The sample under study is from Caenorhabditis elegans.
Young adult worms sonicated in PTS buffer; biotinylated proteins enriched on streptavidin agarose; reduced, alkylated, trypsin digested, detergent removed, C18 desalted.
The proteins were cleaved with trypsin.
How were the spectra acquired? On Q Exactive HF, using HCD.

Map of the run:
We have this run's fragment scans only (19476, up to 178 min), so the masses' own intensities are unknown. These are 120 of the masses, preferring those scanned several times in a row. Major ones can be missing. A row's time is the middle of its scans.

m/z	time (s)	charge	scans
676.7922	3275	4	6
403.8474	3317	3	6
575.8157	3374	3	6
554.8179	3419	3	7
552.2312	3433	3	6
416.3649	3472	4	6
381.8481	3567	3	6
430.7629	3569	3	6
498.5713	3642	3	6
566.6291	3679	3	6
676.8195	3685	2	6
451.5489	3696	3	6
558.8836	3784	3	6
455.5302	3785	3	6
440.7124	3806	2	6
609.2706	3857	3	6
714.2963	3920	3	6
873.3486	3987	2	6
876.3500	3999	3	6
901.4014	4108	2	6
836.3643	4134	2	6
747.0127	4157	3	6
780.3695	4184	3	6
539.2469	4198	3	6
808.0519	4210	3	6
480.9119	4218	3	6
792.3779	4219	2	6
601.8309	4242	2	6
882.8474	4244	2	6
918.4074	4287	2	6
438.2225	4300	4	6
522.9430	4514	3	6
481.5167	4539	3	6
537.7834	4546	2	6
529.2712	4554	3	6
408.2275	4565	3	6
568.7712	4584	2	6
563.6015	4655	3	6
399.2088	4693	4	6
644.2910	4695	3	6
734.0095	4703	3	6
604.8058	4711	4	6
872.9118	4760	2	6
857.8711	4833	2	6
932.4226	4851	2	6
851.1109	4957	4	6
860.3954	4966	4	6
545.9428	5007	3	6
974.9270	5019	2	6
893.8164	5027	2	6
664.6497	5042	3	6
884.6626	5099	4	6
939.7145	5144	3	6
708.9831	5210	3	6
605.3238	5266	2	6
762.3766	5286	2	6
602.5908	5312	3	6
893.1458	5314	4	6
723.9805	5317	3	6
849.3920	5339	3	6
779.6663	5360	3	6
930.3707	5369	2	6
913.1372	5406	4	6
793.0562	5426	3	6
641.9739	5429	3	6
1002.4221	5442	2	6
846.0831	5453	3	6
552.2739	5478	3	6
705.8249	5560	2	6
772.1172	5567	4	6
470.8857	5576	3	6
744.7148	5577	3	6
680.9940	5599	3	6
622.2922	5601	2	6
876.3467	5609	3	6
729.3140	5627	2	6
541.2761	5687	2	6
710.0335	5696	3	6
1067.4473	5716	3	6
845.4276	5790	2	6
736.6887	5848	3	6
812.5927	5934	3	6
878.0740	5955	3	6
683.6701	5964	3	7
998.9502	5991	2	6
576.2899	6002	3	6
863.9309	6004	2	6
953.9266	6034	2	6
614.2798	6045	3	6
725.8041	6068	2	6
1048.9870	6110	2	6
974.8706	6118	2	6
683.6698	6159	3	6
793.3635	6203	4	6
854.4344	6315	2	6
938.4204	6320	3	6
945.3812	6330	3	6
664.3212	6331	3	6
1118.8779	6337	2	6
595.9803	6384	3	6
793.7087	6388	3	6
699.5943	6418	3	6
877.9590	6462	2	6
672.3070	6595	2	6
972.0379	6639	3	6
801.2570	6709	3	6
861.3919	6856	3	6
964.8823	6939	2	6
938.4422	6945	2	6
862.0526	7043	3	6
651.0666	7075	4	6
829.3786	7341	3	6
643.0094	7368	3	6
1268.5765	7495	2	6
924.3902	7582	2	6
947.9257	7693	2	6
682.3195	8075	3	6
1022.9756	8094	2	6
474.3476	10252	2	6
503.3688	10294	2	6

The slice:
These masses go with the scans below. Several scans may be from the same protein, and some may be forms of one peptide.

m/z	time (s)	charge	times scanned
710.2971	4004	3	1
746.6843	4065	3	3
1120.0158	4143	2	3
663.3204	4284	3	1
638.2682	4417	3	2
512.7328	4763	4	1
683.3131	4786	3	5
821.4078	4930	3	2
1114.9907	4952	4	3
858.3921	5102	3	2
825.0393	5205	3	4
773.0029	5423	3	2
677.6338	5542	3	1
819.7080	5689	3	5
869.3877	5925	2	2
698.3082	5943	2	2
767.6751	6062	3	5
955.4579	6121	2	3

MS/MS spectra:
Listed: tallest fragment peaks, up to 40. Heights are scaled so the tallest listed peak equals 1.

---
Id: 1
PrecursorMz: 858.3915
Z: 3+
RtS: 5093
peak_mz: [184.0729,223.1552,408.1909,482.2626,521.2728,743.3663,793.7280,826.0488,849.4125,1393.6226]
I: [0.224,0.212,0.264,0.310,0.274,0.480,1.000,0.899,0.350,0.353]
Rank 1: QKSKS[Phospho]DQNLASNDDIVDNLGGM[Oxidation]K, probability 0.20 / QKS[Phospho]KSDQNLASNDDIVDNLGGM[Oxidation]K, probability 0.20 / QKSKSDQNLAS[Phospho]NDDIVDNLGGM[Oxidation]K, probability 0.15
Protein: Kinesin-like protein unc-104 (unc-104, P23678), if the peptide is right
Assigned peaks for the leading candidate:
ion	m/z
y13	1393.6226
y8	849.4125
y5	521.2728
y4	408.1909

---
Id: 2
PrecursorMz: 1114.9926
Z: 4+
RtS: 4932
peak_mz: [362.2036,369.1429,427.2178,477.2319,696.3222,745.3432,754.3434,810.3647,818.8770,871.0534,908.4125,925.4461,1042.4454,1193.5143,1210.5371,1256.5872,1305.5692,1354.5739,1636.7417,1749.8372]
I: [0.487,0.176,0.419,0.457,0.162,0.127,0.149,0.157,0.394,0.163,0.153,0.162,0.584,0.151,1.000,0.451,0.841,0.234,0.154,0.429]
Rank 1: no reliable match

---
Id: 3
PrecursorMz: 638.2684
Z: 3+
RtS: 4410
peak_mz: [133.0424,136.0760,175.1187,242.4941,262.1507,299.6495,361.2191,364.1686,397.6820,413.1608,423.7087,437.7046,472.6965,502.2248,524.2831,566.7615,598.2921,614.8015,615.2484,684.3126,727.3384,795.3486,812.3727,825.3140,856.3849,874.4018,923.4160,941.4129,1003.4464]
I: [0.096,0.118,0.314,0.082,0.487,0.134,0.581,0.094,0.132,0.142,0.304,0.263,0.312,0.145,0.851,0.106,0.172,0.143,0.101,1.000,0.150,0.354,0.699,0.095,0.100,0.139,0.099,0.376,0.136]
Rank 1: KRES[Phospho]DEFEQC[Carbamidomethyl]YVSR, probability 0.99
Protein: DNA polymerase delta catalytic subunit (F10C2.4, P90829)
Assigned peaks:
ion	m/z
y5	684.3126
y4	524.2831
y6	812.3727
y3	361.2191
y2	262.1507
y7	941.4129
y6-NH3	795.3486
y1	175.1187
b7-H3PO4 2+	437.7046
b5-H3PO4	598.2921
b6-H3PO4	727.3384
b8-H3PO4 2+	502.2248
b6 2+	413.1608
b7-H3PO4	874.4018
b8-H3PO4	1003.4464
b5-H3PO4 2+	299.6495
y6-H2O 2+	397.6820
imm Y	136.0760
b9 2+	615.2484
imm C(cam)	133.0424
b6	825.3140
b6-H3PO4 2+	364.1686

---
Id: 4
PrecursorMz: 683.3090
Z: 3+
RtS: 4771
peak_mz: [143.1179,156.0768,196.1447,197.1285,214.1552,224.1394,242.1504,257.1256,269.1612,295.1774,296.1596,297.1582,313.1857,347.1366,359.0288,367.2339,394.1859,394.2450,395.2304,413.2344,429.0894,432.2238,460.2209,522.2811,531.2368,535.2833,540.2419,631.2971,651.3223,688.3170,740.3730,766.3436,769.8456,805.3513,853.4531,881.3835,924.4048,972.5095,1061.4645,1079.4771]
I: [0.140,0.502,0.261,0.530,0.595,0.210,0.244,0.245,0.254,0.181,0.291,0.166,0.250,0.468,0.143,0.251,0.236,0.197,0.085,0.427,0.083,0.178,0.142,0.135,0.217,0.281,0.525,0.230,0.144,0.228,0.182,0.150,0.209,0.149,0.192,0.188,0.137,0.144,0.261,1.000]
Rank 1: QLAVYNS[Phospho]LPTDDEKHTH, probability 0.99
Protein: Excitatory amino acid transporter (glt-1, Q10901)
Assigned peaks:
ion	m/z
y9	1079.4771
a2	214.1552
y9 2+	540.2419
y1	156.0768
b3-NH3	296.1596
y9-H2O	1061.4645
b3	313.1857
y2	257.1256
b2	242.1504
y3	394.1859
y11-H3PO4 2+	631.2971
y12-H3PO4 2+	688.3170
y9-H2O 2+	531.2368
b2-H2O	224.1394
y13-H3PO4 2+	769.8456
b4-H2O	394.2450
y7	881.3835
b3-H2O	295.1774
y6	766.3436
y5	651.3223
y4	522.2811
b4-NH3	395.2304

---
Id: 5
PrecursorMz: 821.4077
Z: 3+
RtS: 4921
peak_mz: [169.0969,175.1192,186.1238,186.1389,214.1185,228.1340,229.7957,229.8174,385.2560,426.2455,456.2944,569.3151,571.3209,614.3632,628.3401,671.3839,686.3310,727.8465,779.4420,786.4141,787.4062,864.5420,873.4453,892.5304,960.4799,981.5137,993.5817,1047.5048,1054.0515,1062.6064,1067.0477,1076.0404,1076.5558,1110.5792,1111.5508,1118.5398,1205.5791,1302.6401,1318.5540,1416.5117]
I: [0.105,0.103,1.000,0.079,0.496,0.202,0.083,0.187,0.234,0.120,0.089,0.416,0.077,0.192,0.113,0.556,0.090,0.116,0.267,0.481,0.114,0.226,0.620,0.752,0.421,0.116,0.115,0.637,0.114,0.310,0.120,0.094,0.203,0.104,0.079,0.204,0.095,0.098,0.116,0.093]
Rank 1: NVAQRPLITS[Phospho]PSASSSN[Deamidated]GGTAPIR, probability 0.90
Protein: Mediator of RNA polymerase II transcription subunit 4 (mdt-4, Q23523)
Assigned peaks:
ion	m/z
a2	186.1238
b8	892.5304
y11	1047.5048
y9	873.4453
y7	671.3839
b2	214.1185
y8	786.4141
y10	960.4799
b5	569.3151
b10-H3PO4	1062.6064
b7	779.4420
y3	385.2560
a8	864.5420
y12	1118.5398
y6	614.3632
b9	993.5817
int. AP	169.0969
y1	175.1192
y14	1302.6401
y13	1205.5791
y15-H3PO4 2+	686.3310
y4	456.2944

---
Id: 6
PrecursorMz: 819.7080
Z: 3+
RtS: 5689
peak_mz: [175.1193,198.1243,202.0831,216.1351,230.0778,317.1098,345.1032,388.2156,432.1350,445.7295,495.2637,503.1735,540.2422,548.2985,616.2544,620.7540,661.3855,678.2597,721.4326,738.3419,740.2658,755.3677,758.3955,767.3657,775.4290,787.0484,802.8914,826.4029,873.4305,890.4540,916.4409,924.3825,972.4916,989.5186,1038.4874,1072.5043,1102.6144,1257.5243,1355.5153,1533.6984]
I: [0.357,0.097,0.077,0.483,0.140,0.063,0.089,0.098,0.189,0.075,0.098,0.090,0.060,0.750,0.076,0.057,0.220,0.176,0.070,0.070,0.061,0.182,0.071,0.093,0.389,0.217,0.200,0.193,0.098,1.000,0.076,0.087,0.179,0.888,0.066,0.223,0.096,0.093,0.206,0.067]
Rank 1: SKS[Phospho]DQNLASNDDIVDNLGGMKR, probability 0.98
Protein: Kinesin-like protein unc-104 (unc-104, P23678)
Assigned peaks:
ion	m/z
y8	890.4540
y9	989.5186
y5	548.2985
b2	216.1351
y7	775.4290
y1	175.1193
y20-H3PO4 2+	1072.5043
y6	661.3855
p-H3PO4 3+	787.0484
b12	1355.5153
y15 2+	802.8914
b8-H3PO4	826.4029
int. SNDD	432.1350
b7-H3PO4	755.3677
y9-NH3	972.4916
b12 2+	678.2597
int. ND	230.0778
y8-NH3	873.4305
y7 2+	388.2156
y9 2+	495.2637
b2-H2O	198.1243
y10	1102.6144
y14 2+	767.3657
b12-H3PO4	1257.5243
int. NDD	345.1032
b8	924.3825
int. SN	202.0831
y8 2+	445.7295
y7-NH3	758.3955
int. SND	317.1098
b6	740.2658
b11 2+	620.7540

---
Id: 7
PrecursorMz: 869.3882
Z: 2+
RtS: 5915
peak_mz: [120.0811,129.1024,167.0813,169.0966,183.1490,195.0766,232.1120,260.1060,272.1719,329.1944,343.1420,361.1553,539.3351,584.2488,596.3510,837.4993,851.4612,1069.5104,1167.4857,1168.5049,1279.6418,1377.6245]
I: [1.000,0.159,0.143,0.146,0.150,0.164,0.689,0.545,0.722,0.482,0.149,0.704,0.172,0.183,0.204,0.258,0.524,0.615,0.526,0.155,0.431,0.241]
Rank 1: C[Carbamidomethyl]VTPLPSENIMGS[Phospho]PR, probability 0.90
Protein: CCHC-type domain-containing protein (egc-2, Q18244)
Assigned peaks:
ion	m/z
y2	272.1719
b3	361.1553
a2	232.1120
y10-H3PO4	1069.5104
b2	260.1060
y10	1167.4857
y12-H3PO4	1279.6418
y12	1377.6245
y10 2+	584.2488
b3-H2O	343.1420

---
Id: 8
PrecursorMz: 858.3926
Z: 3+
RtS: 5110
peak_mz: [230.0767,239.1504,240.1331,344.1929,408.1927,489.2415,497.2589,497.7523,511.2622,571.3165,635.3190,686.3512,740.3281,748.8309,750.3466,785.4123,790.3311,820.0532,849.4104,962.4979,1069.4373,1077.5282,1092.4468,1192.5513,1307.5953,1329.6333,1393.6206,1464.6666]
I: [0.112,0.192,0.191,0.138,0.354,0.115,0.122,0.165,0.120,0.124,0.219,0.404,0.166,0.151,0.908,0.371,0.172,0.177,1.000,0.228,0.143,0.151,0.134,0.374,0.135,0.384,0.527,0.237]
Rank 1: QKSKS[Phospho]DQNLASNDDIVDNLGGM[Oxidation]K, probability 0.55 / QKS[Phospho]KSDQNLASNDDIVDNLGGM[Oxidation]K, probability 0.30
Protein: Kinesin-like protein unc-104 (unc-104, P23678)
Assigned peaks for the leading candidate:
ion	m/z
y8	849.4104
y7	750.3466
y13	1393.6206
y7-CH4SO	686.3512
y13-CH4SO	1329.6333
y11	1192.5513
y8-CH4SO	785.4123
y4	408.1927
y14	1464.6666
y9	962.4979
y6	635.3190
b2-H2O	239.1504
b2-NH3	240.1331
b13 2+	748.8309
y10	1077.5282
b3	344.1929
y6-CH4SO	571.3165
int. ND	230.0767

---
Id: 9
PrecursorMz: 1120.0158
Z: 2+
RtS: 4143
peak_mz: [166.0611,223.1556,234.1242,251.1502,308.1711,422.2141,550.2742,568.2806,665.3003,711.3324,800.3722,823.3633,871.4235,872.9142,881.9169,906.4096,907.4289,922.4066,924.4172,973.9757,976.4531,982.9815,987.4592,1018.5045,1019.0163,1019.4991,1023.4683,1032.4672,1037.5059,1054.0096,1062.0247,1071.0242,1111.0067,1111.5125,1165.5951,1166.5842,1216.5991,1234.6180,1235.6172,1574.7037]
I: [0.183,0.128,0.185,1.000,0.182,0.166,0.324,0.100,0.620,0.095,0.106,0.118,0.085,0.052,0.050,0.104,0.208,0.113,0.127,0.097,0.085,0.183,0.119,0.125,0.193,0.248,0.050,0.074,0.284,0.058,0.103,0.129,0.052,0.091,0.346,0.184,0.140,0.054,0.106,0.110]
Rank 1: LHGNQN[Deamidated]GT[Phospho]TLKSPTSSSSIAAS, probability 0.90
Protein: Kinesin-like protein unc-104 (unc-104, P23678)
Assigned peaks:
ion	m/z
b2	251.1502
b6	665.3003
b5	550.2742
b10-H3PO4	1019.4991
y10	907.4289
b20-H3PO4 2+	982.9815
b3	308.1711
b4	422.2141
p-H3PO4 2+	1071.0242
a2	223.1556
b21-H3PO4 2+	1018.5045
b19-H2O 2+	987.4592
b9-H3PO4	906.4096
p-NH3 2+	1111.5125
y11-H2O	976.4531
b12-H3PO4	1234.6180
p-H2O 2+	1111.0067
b20-NH3 2+	1023.4683

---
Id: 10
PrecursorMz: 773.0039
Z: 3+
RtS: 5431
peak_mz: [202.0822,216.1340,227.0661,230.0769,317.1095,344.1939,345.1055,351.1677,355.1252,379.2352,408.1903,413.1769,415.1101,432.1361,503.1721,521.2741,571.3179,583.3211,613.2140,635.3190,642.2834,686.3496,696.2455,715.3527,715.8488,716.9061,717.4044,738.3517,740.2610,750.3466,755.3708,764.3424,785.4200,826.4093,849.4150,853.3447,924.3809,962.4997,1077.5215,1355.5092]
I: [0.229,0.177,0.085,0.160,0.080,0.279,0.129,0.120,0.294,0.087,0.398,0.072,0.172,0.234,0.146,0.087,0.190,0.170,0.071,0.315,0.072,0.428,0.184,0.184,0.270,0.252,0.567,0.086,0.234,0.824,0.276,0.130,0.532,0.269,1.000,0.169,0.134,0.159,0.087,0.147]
Compared with scan 6, this peptide measures about 140.11 Da lighter. Shared peaks include scan 6's b2, b6, b8 and b12. Moved by the same mass: scan 6's y5 to 408.1903 (y4 here), y6 to 521.2741 (y5 here), y7 to 635.3190 (y6 here), y8 to 750.3466 (y7 here), y9 to 849.4150 (y8 here).
Rank 1: SKS[Phospho]DQNLASNDDIVDNLGGM[Oxidation]K, probability 0.95
Protein: Kinesin-like protein unc-104 (unc-104, P23678)
Assigned peaks:
ion	m/z
y8	849.4150
y7	750.3466
y7-CH4SO	686.3496
y4	408.1903
y6	635.3190
y4-CH4SO	344.1939
b7-H3PO4	755.3708
b8-H3PO4	826.4093
int. SNDD	432.1361
b6	740.2610
int. SN	202.0822
y6-CH4SO	571.3179
b2	216.1340
b7	853.3447
int. ND	230.0769
y9	962.4997
b12	1355.5092
b8	924.3809
int. NDD	345.1055
y3	351.1677
y5	521.2741
y10	1077.5215
int. SND	317.1095
b6-H3PO4	642.2834

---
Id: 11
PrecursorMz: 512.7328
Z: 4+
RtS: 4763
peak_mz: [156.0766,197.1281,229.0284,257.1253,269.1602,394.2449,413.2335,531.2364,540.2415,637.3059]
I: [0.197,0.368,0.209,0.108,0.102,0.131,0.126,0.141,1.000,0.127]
Rank 1: QLAVYNS[Phospho]LPTDDEKHTH, probability 0.25 / QLAVY[Phospho]NSLPTDDEKHTH, probability 0.25 / QLAVYNSLPT[Phospho]DDEKHTH, probability 0.05
Protein: Excitatory amino acid transporter (glt-1, Q10901), if the peptide is right
Assigned peaks for the leading candidate:
ion	m/z
y9 2+	540.2415
y1	156.0766
y9-H2O 2+	531.2364
b4-H2O	394.2449
y2	257.1253

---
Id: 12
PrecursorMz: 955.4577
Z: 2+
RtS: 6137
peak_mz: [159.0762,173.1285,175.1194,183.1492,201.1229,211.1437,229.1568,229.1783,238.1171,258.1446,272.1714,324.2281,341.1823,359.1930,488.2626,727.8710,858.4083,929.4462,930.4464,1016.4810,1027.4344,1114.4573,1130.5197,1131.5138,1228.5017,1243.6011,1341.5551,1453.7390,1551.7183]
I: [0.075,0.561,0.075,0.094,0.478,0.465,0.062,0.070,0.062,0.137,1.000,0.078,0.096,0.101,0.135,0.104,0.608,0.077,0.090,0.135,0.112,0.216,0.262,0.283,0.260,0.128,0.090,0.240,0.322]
Rank 1: TVGTPLINSAPTGDFS[Phospho]PR, probability 0.99
Protein: Mediator of RNA polymerase II transcription subunit 4 (mdt-4, Q23523)
Assigned peaks:
ion	m/z
y2	272.1714
y8-H3PO4	858.4083
a2	173.1285
b2	201.1229
int. PL	211.1437
y14	1551.7183
y11-H3PO4 isotope	1131.5138
y11-H3PO4	1130.5197
y11	1228.5017
b15-H2O	1453.7390
y10	1114.4573
b3	258.1446
y10-H3PO4	1016.4810
y4-H3PO4	488.2626
y12-H3PO4	1243.6011
y9	1027.4344
b4	359.1930
b4-H2O	341.1823
int. PL-CO	183.1492
y9-H3PO4 isotope	930.4464
int. PLI	324.2281
y9-H3PO4	929.4462
int. GT	159.0762
y1	175.1194

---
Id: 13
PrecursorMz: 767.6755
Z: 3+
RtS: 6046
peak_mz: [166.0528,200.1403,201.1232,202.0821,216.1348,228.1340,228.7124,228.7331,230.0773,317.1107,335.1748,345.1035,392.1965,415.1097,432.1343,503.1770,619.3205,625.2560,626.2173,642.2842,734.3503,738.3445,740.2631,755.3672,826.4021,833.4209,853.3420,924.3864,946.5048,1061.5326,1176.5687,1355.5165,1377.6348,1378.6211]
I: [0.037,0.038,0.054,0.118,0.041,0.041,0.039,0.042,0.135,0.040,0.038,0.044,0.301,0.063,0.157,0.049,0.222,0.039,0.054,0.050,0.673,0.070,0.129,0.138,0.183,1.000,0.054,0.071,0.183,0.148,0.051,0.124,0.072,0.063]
Against scan 10, the neutral mass is about 15.99 Da lighter. The peaks in common include scan 10's b2, b6, b7, b8 and b12. Shifted by that mass: that scan's y3 to 335.1748, y4 to 392.1965, y6 to 619.3205, y7 to 734.3503, y8 to 833.4209.
Rank 1: SKS[Phospho]DQNLASNDDIVDNLGGMK, probability 0.98
Protein: Kinesin-like protein unc-104 (unc-104, P23678)
Assigned peaks:
ion	m/z
y8	833.4209
y7	734.3503
y4	392.1965
y6	619.3205
b8-H3PO4	826.4021
y9	946.5048
int. SNDD	432.1343
y10	1061.5326
b7-H3PO4	755.3672
int. ND	230.0773
b6	740.2631
b12	1355.5165
int. SN	202.0821
y13	1377.6348
b8	924.3864
b7	853.3420
b5	626.2173
y11	1176.5687
b6-H3PO4	642.2842
int. NDD	345.1035
b2	216.1348
int. NL	228.1340
int. SND	317.1107
int. NL-CO	200.1403
y3	335.1748

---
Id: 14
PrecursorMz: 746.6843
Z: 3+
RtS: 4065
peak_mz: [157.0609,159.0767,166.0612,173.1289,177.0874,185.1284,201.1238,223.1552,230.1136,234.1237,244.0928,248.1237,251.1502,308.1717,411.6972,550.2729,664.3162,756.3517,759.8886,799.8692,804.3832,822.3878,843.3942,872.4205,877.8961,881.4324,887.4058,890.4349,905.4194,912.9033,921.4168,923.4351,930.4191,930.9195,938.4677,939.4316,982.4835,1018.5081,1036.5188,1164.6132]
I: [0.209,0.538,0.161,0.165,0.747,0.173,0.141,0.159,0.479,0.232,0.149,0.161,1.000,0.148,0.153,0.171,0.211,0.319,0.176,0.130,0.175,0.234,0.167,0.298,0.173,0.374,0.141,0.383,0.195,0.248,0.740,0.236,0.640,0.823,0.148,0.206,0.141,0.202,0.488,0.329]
Rank 1: LHGNQNGTTLKS[Phospho]PTSSSSIAAS, probability 0.50 / LHGNQNGTTLKSPTS[Phospho]SSSIAAS, probability 0.20 / LHGNQNGTTLKSPT[Phospho]SSSSIAAS, probability 0.15 / LHGNQNGTTLKSPTSS[Phospho]SSIAAS, probability 0.05
Protein: Kinesin-like protein unc-104 (unc-104, P23678)
Assigned peaks for the leading candidate:
ion	m/z
b2	251.1502
b18-NH3 2+	930.9195
y2	177.0874
b18-H2O 2+	930.4191
y2-H2O	159.0767
b10	1036.5188
y3-H2O	230.1136
b18-H3PO4 2+	890.4349
b11	1164.6132
b14-H2O 2+	756.3517
b9	923.4351
b8	822.3878
b6	664.3162
b18 2+	939.4316
b10-H2O	1018.5081
b9-H2O	905.4194
b15-H3PO4 2+	759.8886
b8-H2O	804.3832
int. IA	185.1284
b5	550.2729
b16-H2O 2+	843.3942
int. SI-CO	173.1289
y3	248.1237
a2	223.1552
b8 2+	411.6972
b3	308.1717
int. SI	201.1238
b15-H2O 2+	799.8692

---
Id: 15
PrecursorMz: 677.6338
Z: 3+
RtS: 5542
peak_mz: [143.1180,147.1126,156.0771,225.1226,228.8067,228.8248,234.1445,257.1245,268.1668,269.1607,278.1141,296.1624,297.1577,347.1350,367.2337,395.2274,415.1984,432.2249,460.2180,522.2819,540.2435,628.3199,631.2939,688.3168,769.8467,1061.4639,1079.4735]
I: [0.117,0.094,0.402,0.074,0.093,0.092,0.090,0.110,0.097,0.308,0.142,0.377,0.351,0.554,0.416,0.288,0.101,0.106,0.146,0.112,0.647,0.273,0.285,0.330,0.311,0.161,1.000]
Against scan 4, this peptide measures about 17.03 Da lighter. The peaks in common include scan 4's y1, y2, y4, y9 and y9 2+. Moved by the same mass: scan 4's b2 to 225.1226, b3 to 296.1624.
Rank 1: [Gln->pyro-Glu]-QLAVYNS[Phospho]LPTDDEKHTH, probability 0.99
Protein: Excitatory amino acid transporter (glt-1, Q10901)
Assigned peaks:
ion	m/z
y9	1079.4735
y9 2+	540.2435
a4	367.2337
y1	156.0771
b3	296.1624
y12-H3PO4 2+	688.3168
y13-H3PO4 2+	769.8467
b4	395.2274
y11-H3PO4 2+	631.2939
y9-H2O	1061.4639
int. YN	278.1141
y4	522.2819
y2	257.1245
a3	268.1668
b2	225.1226

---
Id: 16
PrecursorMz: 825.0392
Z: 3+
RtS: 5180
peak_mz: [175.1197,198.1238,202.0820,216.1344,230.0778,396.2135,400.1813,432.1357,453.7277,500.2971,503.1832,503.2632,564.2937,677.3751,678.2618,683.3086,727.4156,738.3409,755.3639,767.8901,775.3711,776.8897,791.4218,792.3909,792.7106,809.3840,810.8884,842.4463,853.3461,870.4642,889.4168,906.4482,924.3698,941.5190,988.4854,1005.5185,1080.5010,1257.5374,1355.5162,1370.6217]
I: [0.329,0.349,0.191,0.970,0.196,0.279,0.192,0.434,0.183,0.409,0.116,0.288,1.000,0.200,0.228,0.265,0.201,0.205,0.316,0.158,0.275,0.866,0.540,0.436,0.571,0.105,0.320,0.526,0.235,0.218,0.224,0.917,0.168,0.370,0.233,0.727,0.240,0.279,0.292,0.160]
Compared with scan 6, this peptide measures about 15.99 Da heavier. Recurring here: that scan's b2, b12, b12 2+ and y1. Moved by the same mass, divided by the ion's charge: scan 6's y5 to 564.2937, y6 to 677.3751, y7 to 791.4218, y7 2+ to 396.2135, y8 to 906.4482.
Rank 1: SKS[Phospho]DQNLASNDDIVDNLGGM[Oxidation]KR, probability 0.95
Protein: Kinesin-like protein unc-104 (unc-104, P23678)
Assigned peaks:
ion	m/z
y5	564.2937
b2	216.1344
y8	906.4482
y9	1005.5185
y7	791.4218
y8-CH4SO	842.4463
int. SNDD	432.1357
y5-CH4SO	500.2971
y9-CH4SO	941.5190
b2-H2O	198.1238
y1	175.1197
y15 2+	810.8884
b7-H3PO4	755.3639
b12	1355.5162
y9 2+	503.2632
y7 2+	396.2135
b12-H3PO4	1257.5374
y14 2+	775.3711
y20-H3PO4 2+	1080.5010
b7	853.3461
y18 2+	988.4854
b12 2+	678.2618
y8-NH3	889.4168
y6	677.3751
int. ND	230.0778
b4-H3PO4	400.1813
int. SN	202.0820
y8 2+	453.7277
b13-H3PO4	1370.6217

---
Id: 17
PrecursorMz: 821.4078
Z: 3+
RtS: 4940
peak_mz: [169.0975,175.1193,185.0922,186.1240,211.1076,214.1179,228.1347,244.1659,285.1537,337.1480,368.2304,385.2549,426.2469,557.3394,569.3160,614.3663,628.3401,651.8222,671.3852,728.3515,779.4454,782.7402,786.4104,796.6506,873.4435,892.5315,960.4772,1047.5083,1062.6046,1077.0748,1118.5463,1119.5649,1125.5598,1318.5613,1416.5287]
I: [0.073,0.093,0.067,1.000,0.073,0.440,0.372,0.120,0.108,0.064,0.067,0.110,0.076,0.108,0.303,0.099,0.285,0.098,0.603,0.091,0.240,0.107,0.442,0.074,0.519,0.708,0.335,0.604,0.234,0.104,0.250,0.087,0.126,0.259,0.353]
The same precursor as scan 5 and at about the same time. A modification may sit on another residue here, which would move the fragments between the two sites. Shared peaks include that scan's y3, y6, y7, y8, y9, y10, y11 and y12.
Rank 1: NVAQRPLIT[Phospho]SPSASSSN[Deamidated]GGTAPIR, probability 0.90
Protein: Mediator of RNA polymerase II transcription subunit 4 (mdt-4, Q23523)
Assigned peaks:
ion	m/z
a2	186.1240
b8	892.5315
y11	1047.5083
y7	671.3852
y9	873.4435
y8	786.4104
b2	214.1179
y10	960.4772
b5	569.3160
y12	1118.5463
b7	779.4454
b10-H3PO4	1062.6046
y3	385.2549
b3	285.1537
y5	557.3394
y6	614.3663
y14 2+	651.8222
y1	175.1193
int. AP	169.0975
int. SP	185.0922
y3-NH3	368.2304

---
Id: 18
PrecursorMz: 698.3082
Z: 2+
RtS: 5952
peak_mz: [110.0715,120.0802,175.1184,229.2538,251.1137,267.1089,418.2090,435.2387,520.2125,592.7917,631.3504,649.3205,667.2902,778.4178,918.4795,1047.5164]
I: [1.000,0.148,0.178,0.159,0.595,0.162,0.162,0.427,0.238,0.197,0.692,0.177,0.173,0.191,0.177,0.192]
Rank 1: [Acetyl]-AHES[Phospho]AFPVPYR, probability 0.99
Protein: 32 kDa GBP (lec-2, Q20684)
Assigned peaks:
ion	m/z
imm H	110.0715
y5	631.3504
b2	251.1137
y3	435.2387
b5-H3PO4	520.2125
y10-H3PO4 2+	592.7917
y9-H3PO4	1047.5164
y6	778.4178
y1	175.1184
p-H3PO4 2+	649.3205
y8-H3PO4	918.4795
b6-H3PO4	667.2902
y3-NH3	418.2090
int. HE	267.1089
imm F	120.0802

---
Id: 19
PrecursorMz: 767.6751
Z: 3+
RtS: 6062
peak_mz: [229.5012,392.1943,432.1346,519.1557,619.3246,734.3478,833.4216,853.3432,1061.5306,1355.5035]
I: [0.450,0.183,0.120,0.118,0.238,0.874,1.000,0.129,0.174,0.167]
Rank 1: SKS[Phospho]DQNLASNDDIVDNLGGMK, probability 0.45 / S[Phospho]KSDQNLASNDDIVDNLGGMK, probability 0.45
Protein: Kinesin-like protein unc-104 (unc-104, P23678)
Assigned peaks for the leading candidate:
ion	m/z
y8	833.4216
y7	734.3478
y6	619.3246
y4	392.1943
y10	1061.5306
b12	1355.5035
b7	853.3432
int. SNDD	432.1346

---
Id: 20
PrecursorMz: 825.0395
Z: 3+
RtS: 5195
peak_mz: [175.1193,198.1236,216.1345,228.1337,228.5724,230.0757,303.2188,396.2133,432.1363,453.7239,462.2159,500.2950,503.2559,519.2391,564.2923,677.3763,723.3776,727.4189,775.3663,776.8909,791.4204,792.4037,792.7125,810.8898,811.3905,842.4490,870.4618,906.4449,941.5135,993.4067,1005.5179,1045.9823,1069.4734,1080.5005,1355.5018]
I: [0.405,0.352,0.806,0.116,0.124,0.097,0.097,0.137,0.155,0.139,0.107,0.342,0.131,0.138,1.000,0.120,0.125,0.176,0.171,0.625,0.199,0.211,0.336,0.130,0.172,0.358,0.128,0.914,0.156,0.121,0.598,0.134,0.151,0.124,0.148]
Same precursor as scan 16 and at about the same time. Shared peaks include that scan's y7, y7 2+, y8, y8 2+, y9, y9 2+, y14 2+ and y15 2+.
Rank 1: SKS[Phospho]DQNLASNDDIVDNLGGM[Oxidation]KR, probability 0.98
Protein: Kinesin-like protein unc-104 (unc-104, P23678)
Assigned peaks:
ion	m/z
y5	564.2923
y8	906.4449
b2	216.1345
y9	1005.5179
y1	175.1193
y8-CH4SO	842.4490
b2-H2O	198.1236
y5-CH4SO	500.2950
y7	791.4204
y7-CH4SO	727.4189
y15 2+ isotope	811.3905
y14 2+	775.3663
y9-CH4SO	941.5135
int. SNDD	432.1363
b12	1355.5018
y8 2+	453.7239
y7 2+	396.2133
y19 2+	1045.9823
y9 2+	503.2559
y15 2+	810.8898
y20-H3PO4 2+	1080.5005
b9-H2O	993.4067
y6	677.3763
int. NL	228.1337
int. ND	230.0757

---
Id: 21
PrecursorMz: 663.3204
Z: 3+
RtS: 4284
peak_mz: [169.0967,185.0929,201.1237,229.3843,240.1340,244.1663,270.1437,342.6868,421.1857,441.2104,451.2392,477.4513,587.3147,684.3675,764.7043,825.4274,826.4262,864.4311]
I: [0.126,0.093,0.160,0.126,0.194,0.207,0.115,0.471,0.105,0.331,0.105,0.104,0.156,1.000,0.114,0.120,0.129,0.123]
Rank 1: LSSVPSGGS[Phospho]APAAAAPSGGAAPK, probability 0.20 / LSS[Phospho]VPSGGSAPAAAAPSGGAAPK, probability 0.20 / LSSVPS[Phospho]GGSAPAAAAPSGGAAPK, probability 0.15
Protein: Large ribosomal subunit protein P2 (rplp-2.1, O01504), if the peptide is right
Assigned peaks for the leading candidate:
ion	m/z
y8	684.3675
y8 2+	342.6868
int. PSGGAA	441.2104
y2	244.1663
int. APA	240.1340
b2	201.1237
y7	587.3147
int. AP	169.0967
b3-H2O	270.1437
int. PS	185.0929

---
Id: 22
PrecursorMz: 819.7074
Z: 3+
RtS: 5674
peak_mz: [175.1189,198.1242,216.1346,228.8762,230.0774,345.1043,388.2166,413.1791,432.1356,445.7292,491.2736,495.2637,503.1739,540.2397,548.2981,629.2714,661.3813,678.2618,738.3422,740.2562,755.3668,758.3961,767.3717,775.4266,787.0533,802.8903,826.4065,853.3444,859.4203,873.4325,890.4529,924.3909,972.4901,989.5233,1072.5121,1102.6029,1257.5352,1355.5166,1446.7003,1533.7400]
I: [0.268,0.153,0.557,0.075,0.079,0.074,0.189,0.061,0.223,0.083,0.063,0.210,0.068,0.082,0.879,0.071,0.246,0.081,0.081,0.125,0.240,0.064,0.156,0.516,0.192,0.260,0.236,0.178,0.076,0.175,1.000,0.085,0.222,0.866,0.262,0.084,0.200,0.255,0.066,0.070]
Same precursor as scan 6 and at about the same time. Recurring here: that scan's y7 2+, y8, y8 2+, y9, y9 2+, y10, y14 2+ and y15 2+.
Rank 1: SKS[Phospho]DQNLASNDDIVDNLGGMKR, probability 0.98
Protein: Kinesin-like protein unc-104 (unc-104, P23678)
Assigned peaks:
ion	m/z
y8	890.4529
y5	548.2981
y9	989.5233
b2	216.1346
y7	775.4266
y1	175.1189
y20-H3PO4 2+	1072.5121
y15 2+	802.8903
b12	1355.5166
y6	661.3813
b7-H3PO4	755.3668
b8-H3PO4	826.4065
int. SNDD	432.1356
y9-NH3	972.4901
y9 2+	495.2637
b12-H3PO4	1257.5352
p-H3PO4 3+	787.0533
y7 2+	388.2166
b7	853.3444
y8-NH3	873.4325
y14 2+	767.3717
b2-H2O	198.1242
b6	740.2562
b8	924.3909
y10	1102.6029
y8 2+	445.7292
b12 2+	678.2618
int. ND	230.0774
int. NDD	345.1043
b12-H3PO4 2+	629.2714
y14	1533.7400
y13	1446.7003
y7-NH3	758.3961
y4	491.2736

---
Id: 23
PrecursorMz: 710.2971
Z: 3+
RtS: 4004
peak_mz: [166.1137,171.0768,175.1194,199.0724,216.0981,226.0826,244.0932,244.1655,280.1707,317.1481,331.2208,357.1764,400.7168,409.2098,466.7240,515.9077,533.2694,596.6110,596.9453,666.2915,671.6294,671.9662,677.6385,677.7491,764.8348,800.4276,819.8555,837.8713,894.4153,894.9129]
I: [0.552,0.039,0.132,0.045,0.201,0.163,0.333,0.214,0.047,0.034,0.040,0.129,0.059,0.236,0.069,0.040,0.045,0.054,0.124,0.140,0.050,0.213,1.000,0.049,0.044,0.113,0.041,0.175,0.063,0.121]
Rank 1: NEIETGRDS[Phospho]DDEELDRR, probability 0.65 / NEIET[Phospho]GRDSDDEELDRR, probability 0.25
Protein: Alpha-catenin-like protein hmp-1 (hmp-1, P90947)
Assigned peaks for the leading candidate:
ion	m/z
p-H3PO4 3+	677.6385
y2 2+	166.1137
b2	244.0932
y6 2+	409.2098
a2	216.0981
y14-H3PO4 2+	837.8713
b2-H2O	226.0826
y1	175.1194
b3	357.1764
y15-H3PO4 2+ isotope	894.9129
y7 2+	466.7240
y15-H3PO4 2+	894.4153
y4 2+	280.1707
y2	331.2208

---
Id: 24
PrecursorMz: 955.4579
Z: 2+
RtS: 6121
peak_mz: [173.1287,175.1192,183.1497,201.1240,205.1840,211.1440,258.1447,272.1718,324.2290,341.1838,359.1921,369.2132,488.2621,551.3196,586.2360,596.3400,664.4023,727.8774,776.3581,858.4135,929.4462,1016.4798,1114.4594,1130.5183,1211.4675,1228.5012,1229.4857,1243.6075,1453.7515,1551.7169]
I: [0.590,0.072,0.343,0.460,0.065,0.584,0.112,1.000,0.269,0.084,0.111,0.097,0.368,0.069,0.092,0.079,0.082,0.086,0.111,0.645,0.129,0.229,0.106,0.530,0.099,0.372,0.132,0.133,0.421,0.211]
Same precursor as scan 12 and at about the same time. The peaks in common include that scan's b2, b3, b4, y1, y2, y10, y11 and y14.
Rank 1: TVGTPLINSAPTGDFS[Phospho]PR, probability 0.99
Protein: Mediator of RNA polymerase II transcription subunit 4 (mdt-4, Q23523)
Assigned peaks:
ion	m/z
y2	272.1718
y8-H3PO4	858.4135
a2	173.1287
int. PL	211.1440
y11-H3PO4	1130.5183
b2	201.1240
y11	1228.5012
y4-H3PO4	488.2621
int. PL-CO	183.1497
int. PLI	324.2290
y10-H3PO4	1016.4798
y14	1551.7169
y12-H3PO4	1243.6075
y9-H3PO4	929.4462
b3	258.1447
y14 2+	776.3581
b4	359.1921
y10	1114.4594
y11-NH3	1211.4675
int. GTPL	369.2132
y4	586.2360
b4-H2O	341.1838
b7-H2O	664.4023
int. PLINSA	596.3400
y1	175.1192
b6-H2O	551.3196

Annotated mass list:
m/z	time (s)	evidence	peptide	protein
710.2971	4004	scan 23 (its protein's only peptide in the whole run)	NEIETGRDS[Phospho]DDEELDRR (site uncertain)	hmp-1 (rests on one peptide)
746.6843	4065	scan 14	LHGNQNGTTLKS[Phospho]PTSSSSIAAS (site uncertain)	unc-104
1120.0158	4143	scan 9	LHGNQN[Deamidated]GT[Phospho]TLKSPTSSSSIAAS	unc-104
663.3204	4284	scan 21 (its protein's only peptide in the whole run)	LSSVPSGGS[Phospho]APAAAAPSGGAAPK (only a guess)	rplp-2.1, if the peptide is right (rests on one peptide)
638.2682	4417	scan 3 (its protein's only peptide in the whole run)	KRES[Phospho]DEFEQC[Carbamidomethyl]YVSR	F10C2.4 (rests on one peptide)
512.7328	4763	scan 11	QLAVYNS[Phospho]LPTDDEKHTH (only a guess)	glt-1, if the peptide is right
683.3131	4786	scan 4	QLAVYNS[Phospho]LPTDDEKHTH	glt-1
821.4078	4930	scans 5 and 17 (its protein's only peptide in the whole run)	NVAQRPLITS[Phospho]PSASSSN[Deamidated]GGTAPIR	mdt-4 (rests on one peptide)
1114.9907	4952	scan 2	unknown	-
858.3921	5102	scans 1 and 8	QKSKS[Phospho]DQNLASNDDIVDNLGGM[Oxidation]K (site uncertain)	unc-104
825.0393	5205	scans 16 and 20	SKS[Phospho]DQNLASNDDIVDNLGGM[Oxidation]KR	unc-104
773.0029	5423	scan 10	SKS[Phospho]DQNLASNDDIVDNLGGM[Oxidation]K	unc-104
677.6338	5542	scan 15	[Gln->pyro-Glu]-QLAVYNS[Phospho]LPTDDEKHTH	glt-1
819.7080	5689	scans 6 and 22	SKS[Phospho]DQNLASNDDIVDNLGGMKR	unc-104
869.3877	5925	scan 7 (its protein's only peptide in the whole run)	C[Carbamidomethyl]VTPLPSENIMGS[Phospho]PR	egc-2 (rests on one peptide)
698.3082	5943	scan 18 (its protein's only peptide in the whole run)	[Acetyl]-AHES[Phospho]AFPVPYR	lec-2 (rests on one peptide)
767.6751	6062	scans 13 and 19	SKS[Phospho]DQNLASNDDIVDNLGGMK	unc-104
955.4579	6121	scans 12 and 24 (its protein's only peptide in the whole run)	TVGTPLINSAPTGDFS[Phospho]PR	mdt-4 (rests on one peptide)

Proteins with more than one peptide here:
- Scans 5, 12, 17 and 24: 2 peptides of Mediator of RNA polymerase II transcription subunit 4 (mdt-4, Q23523). These scans cover residues 188-229 of its 334 residues.
- Scans 6, 8, 9, 10, 13, 14, 16, 19, 20 and 22: 4 peptides of Kinesin-like protein unc-104 (unc-104, P23678). These scans cover residues 1412-1435 and 1563-1584 of its 1584 residues. Scan 1 may belong here too.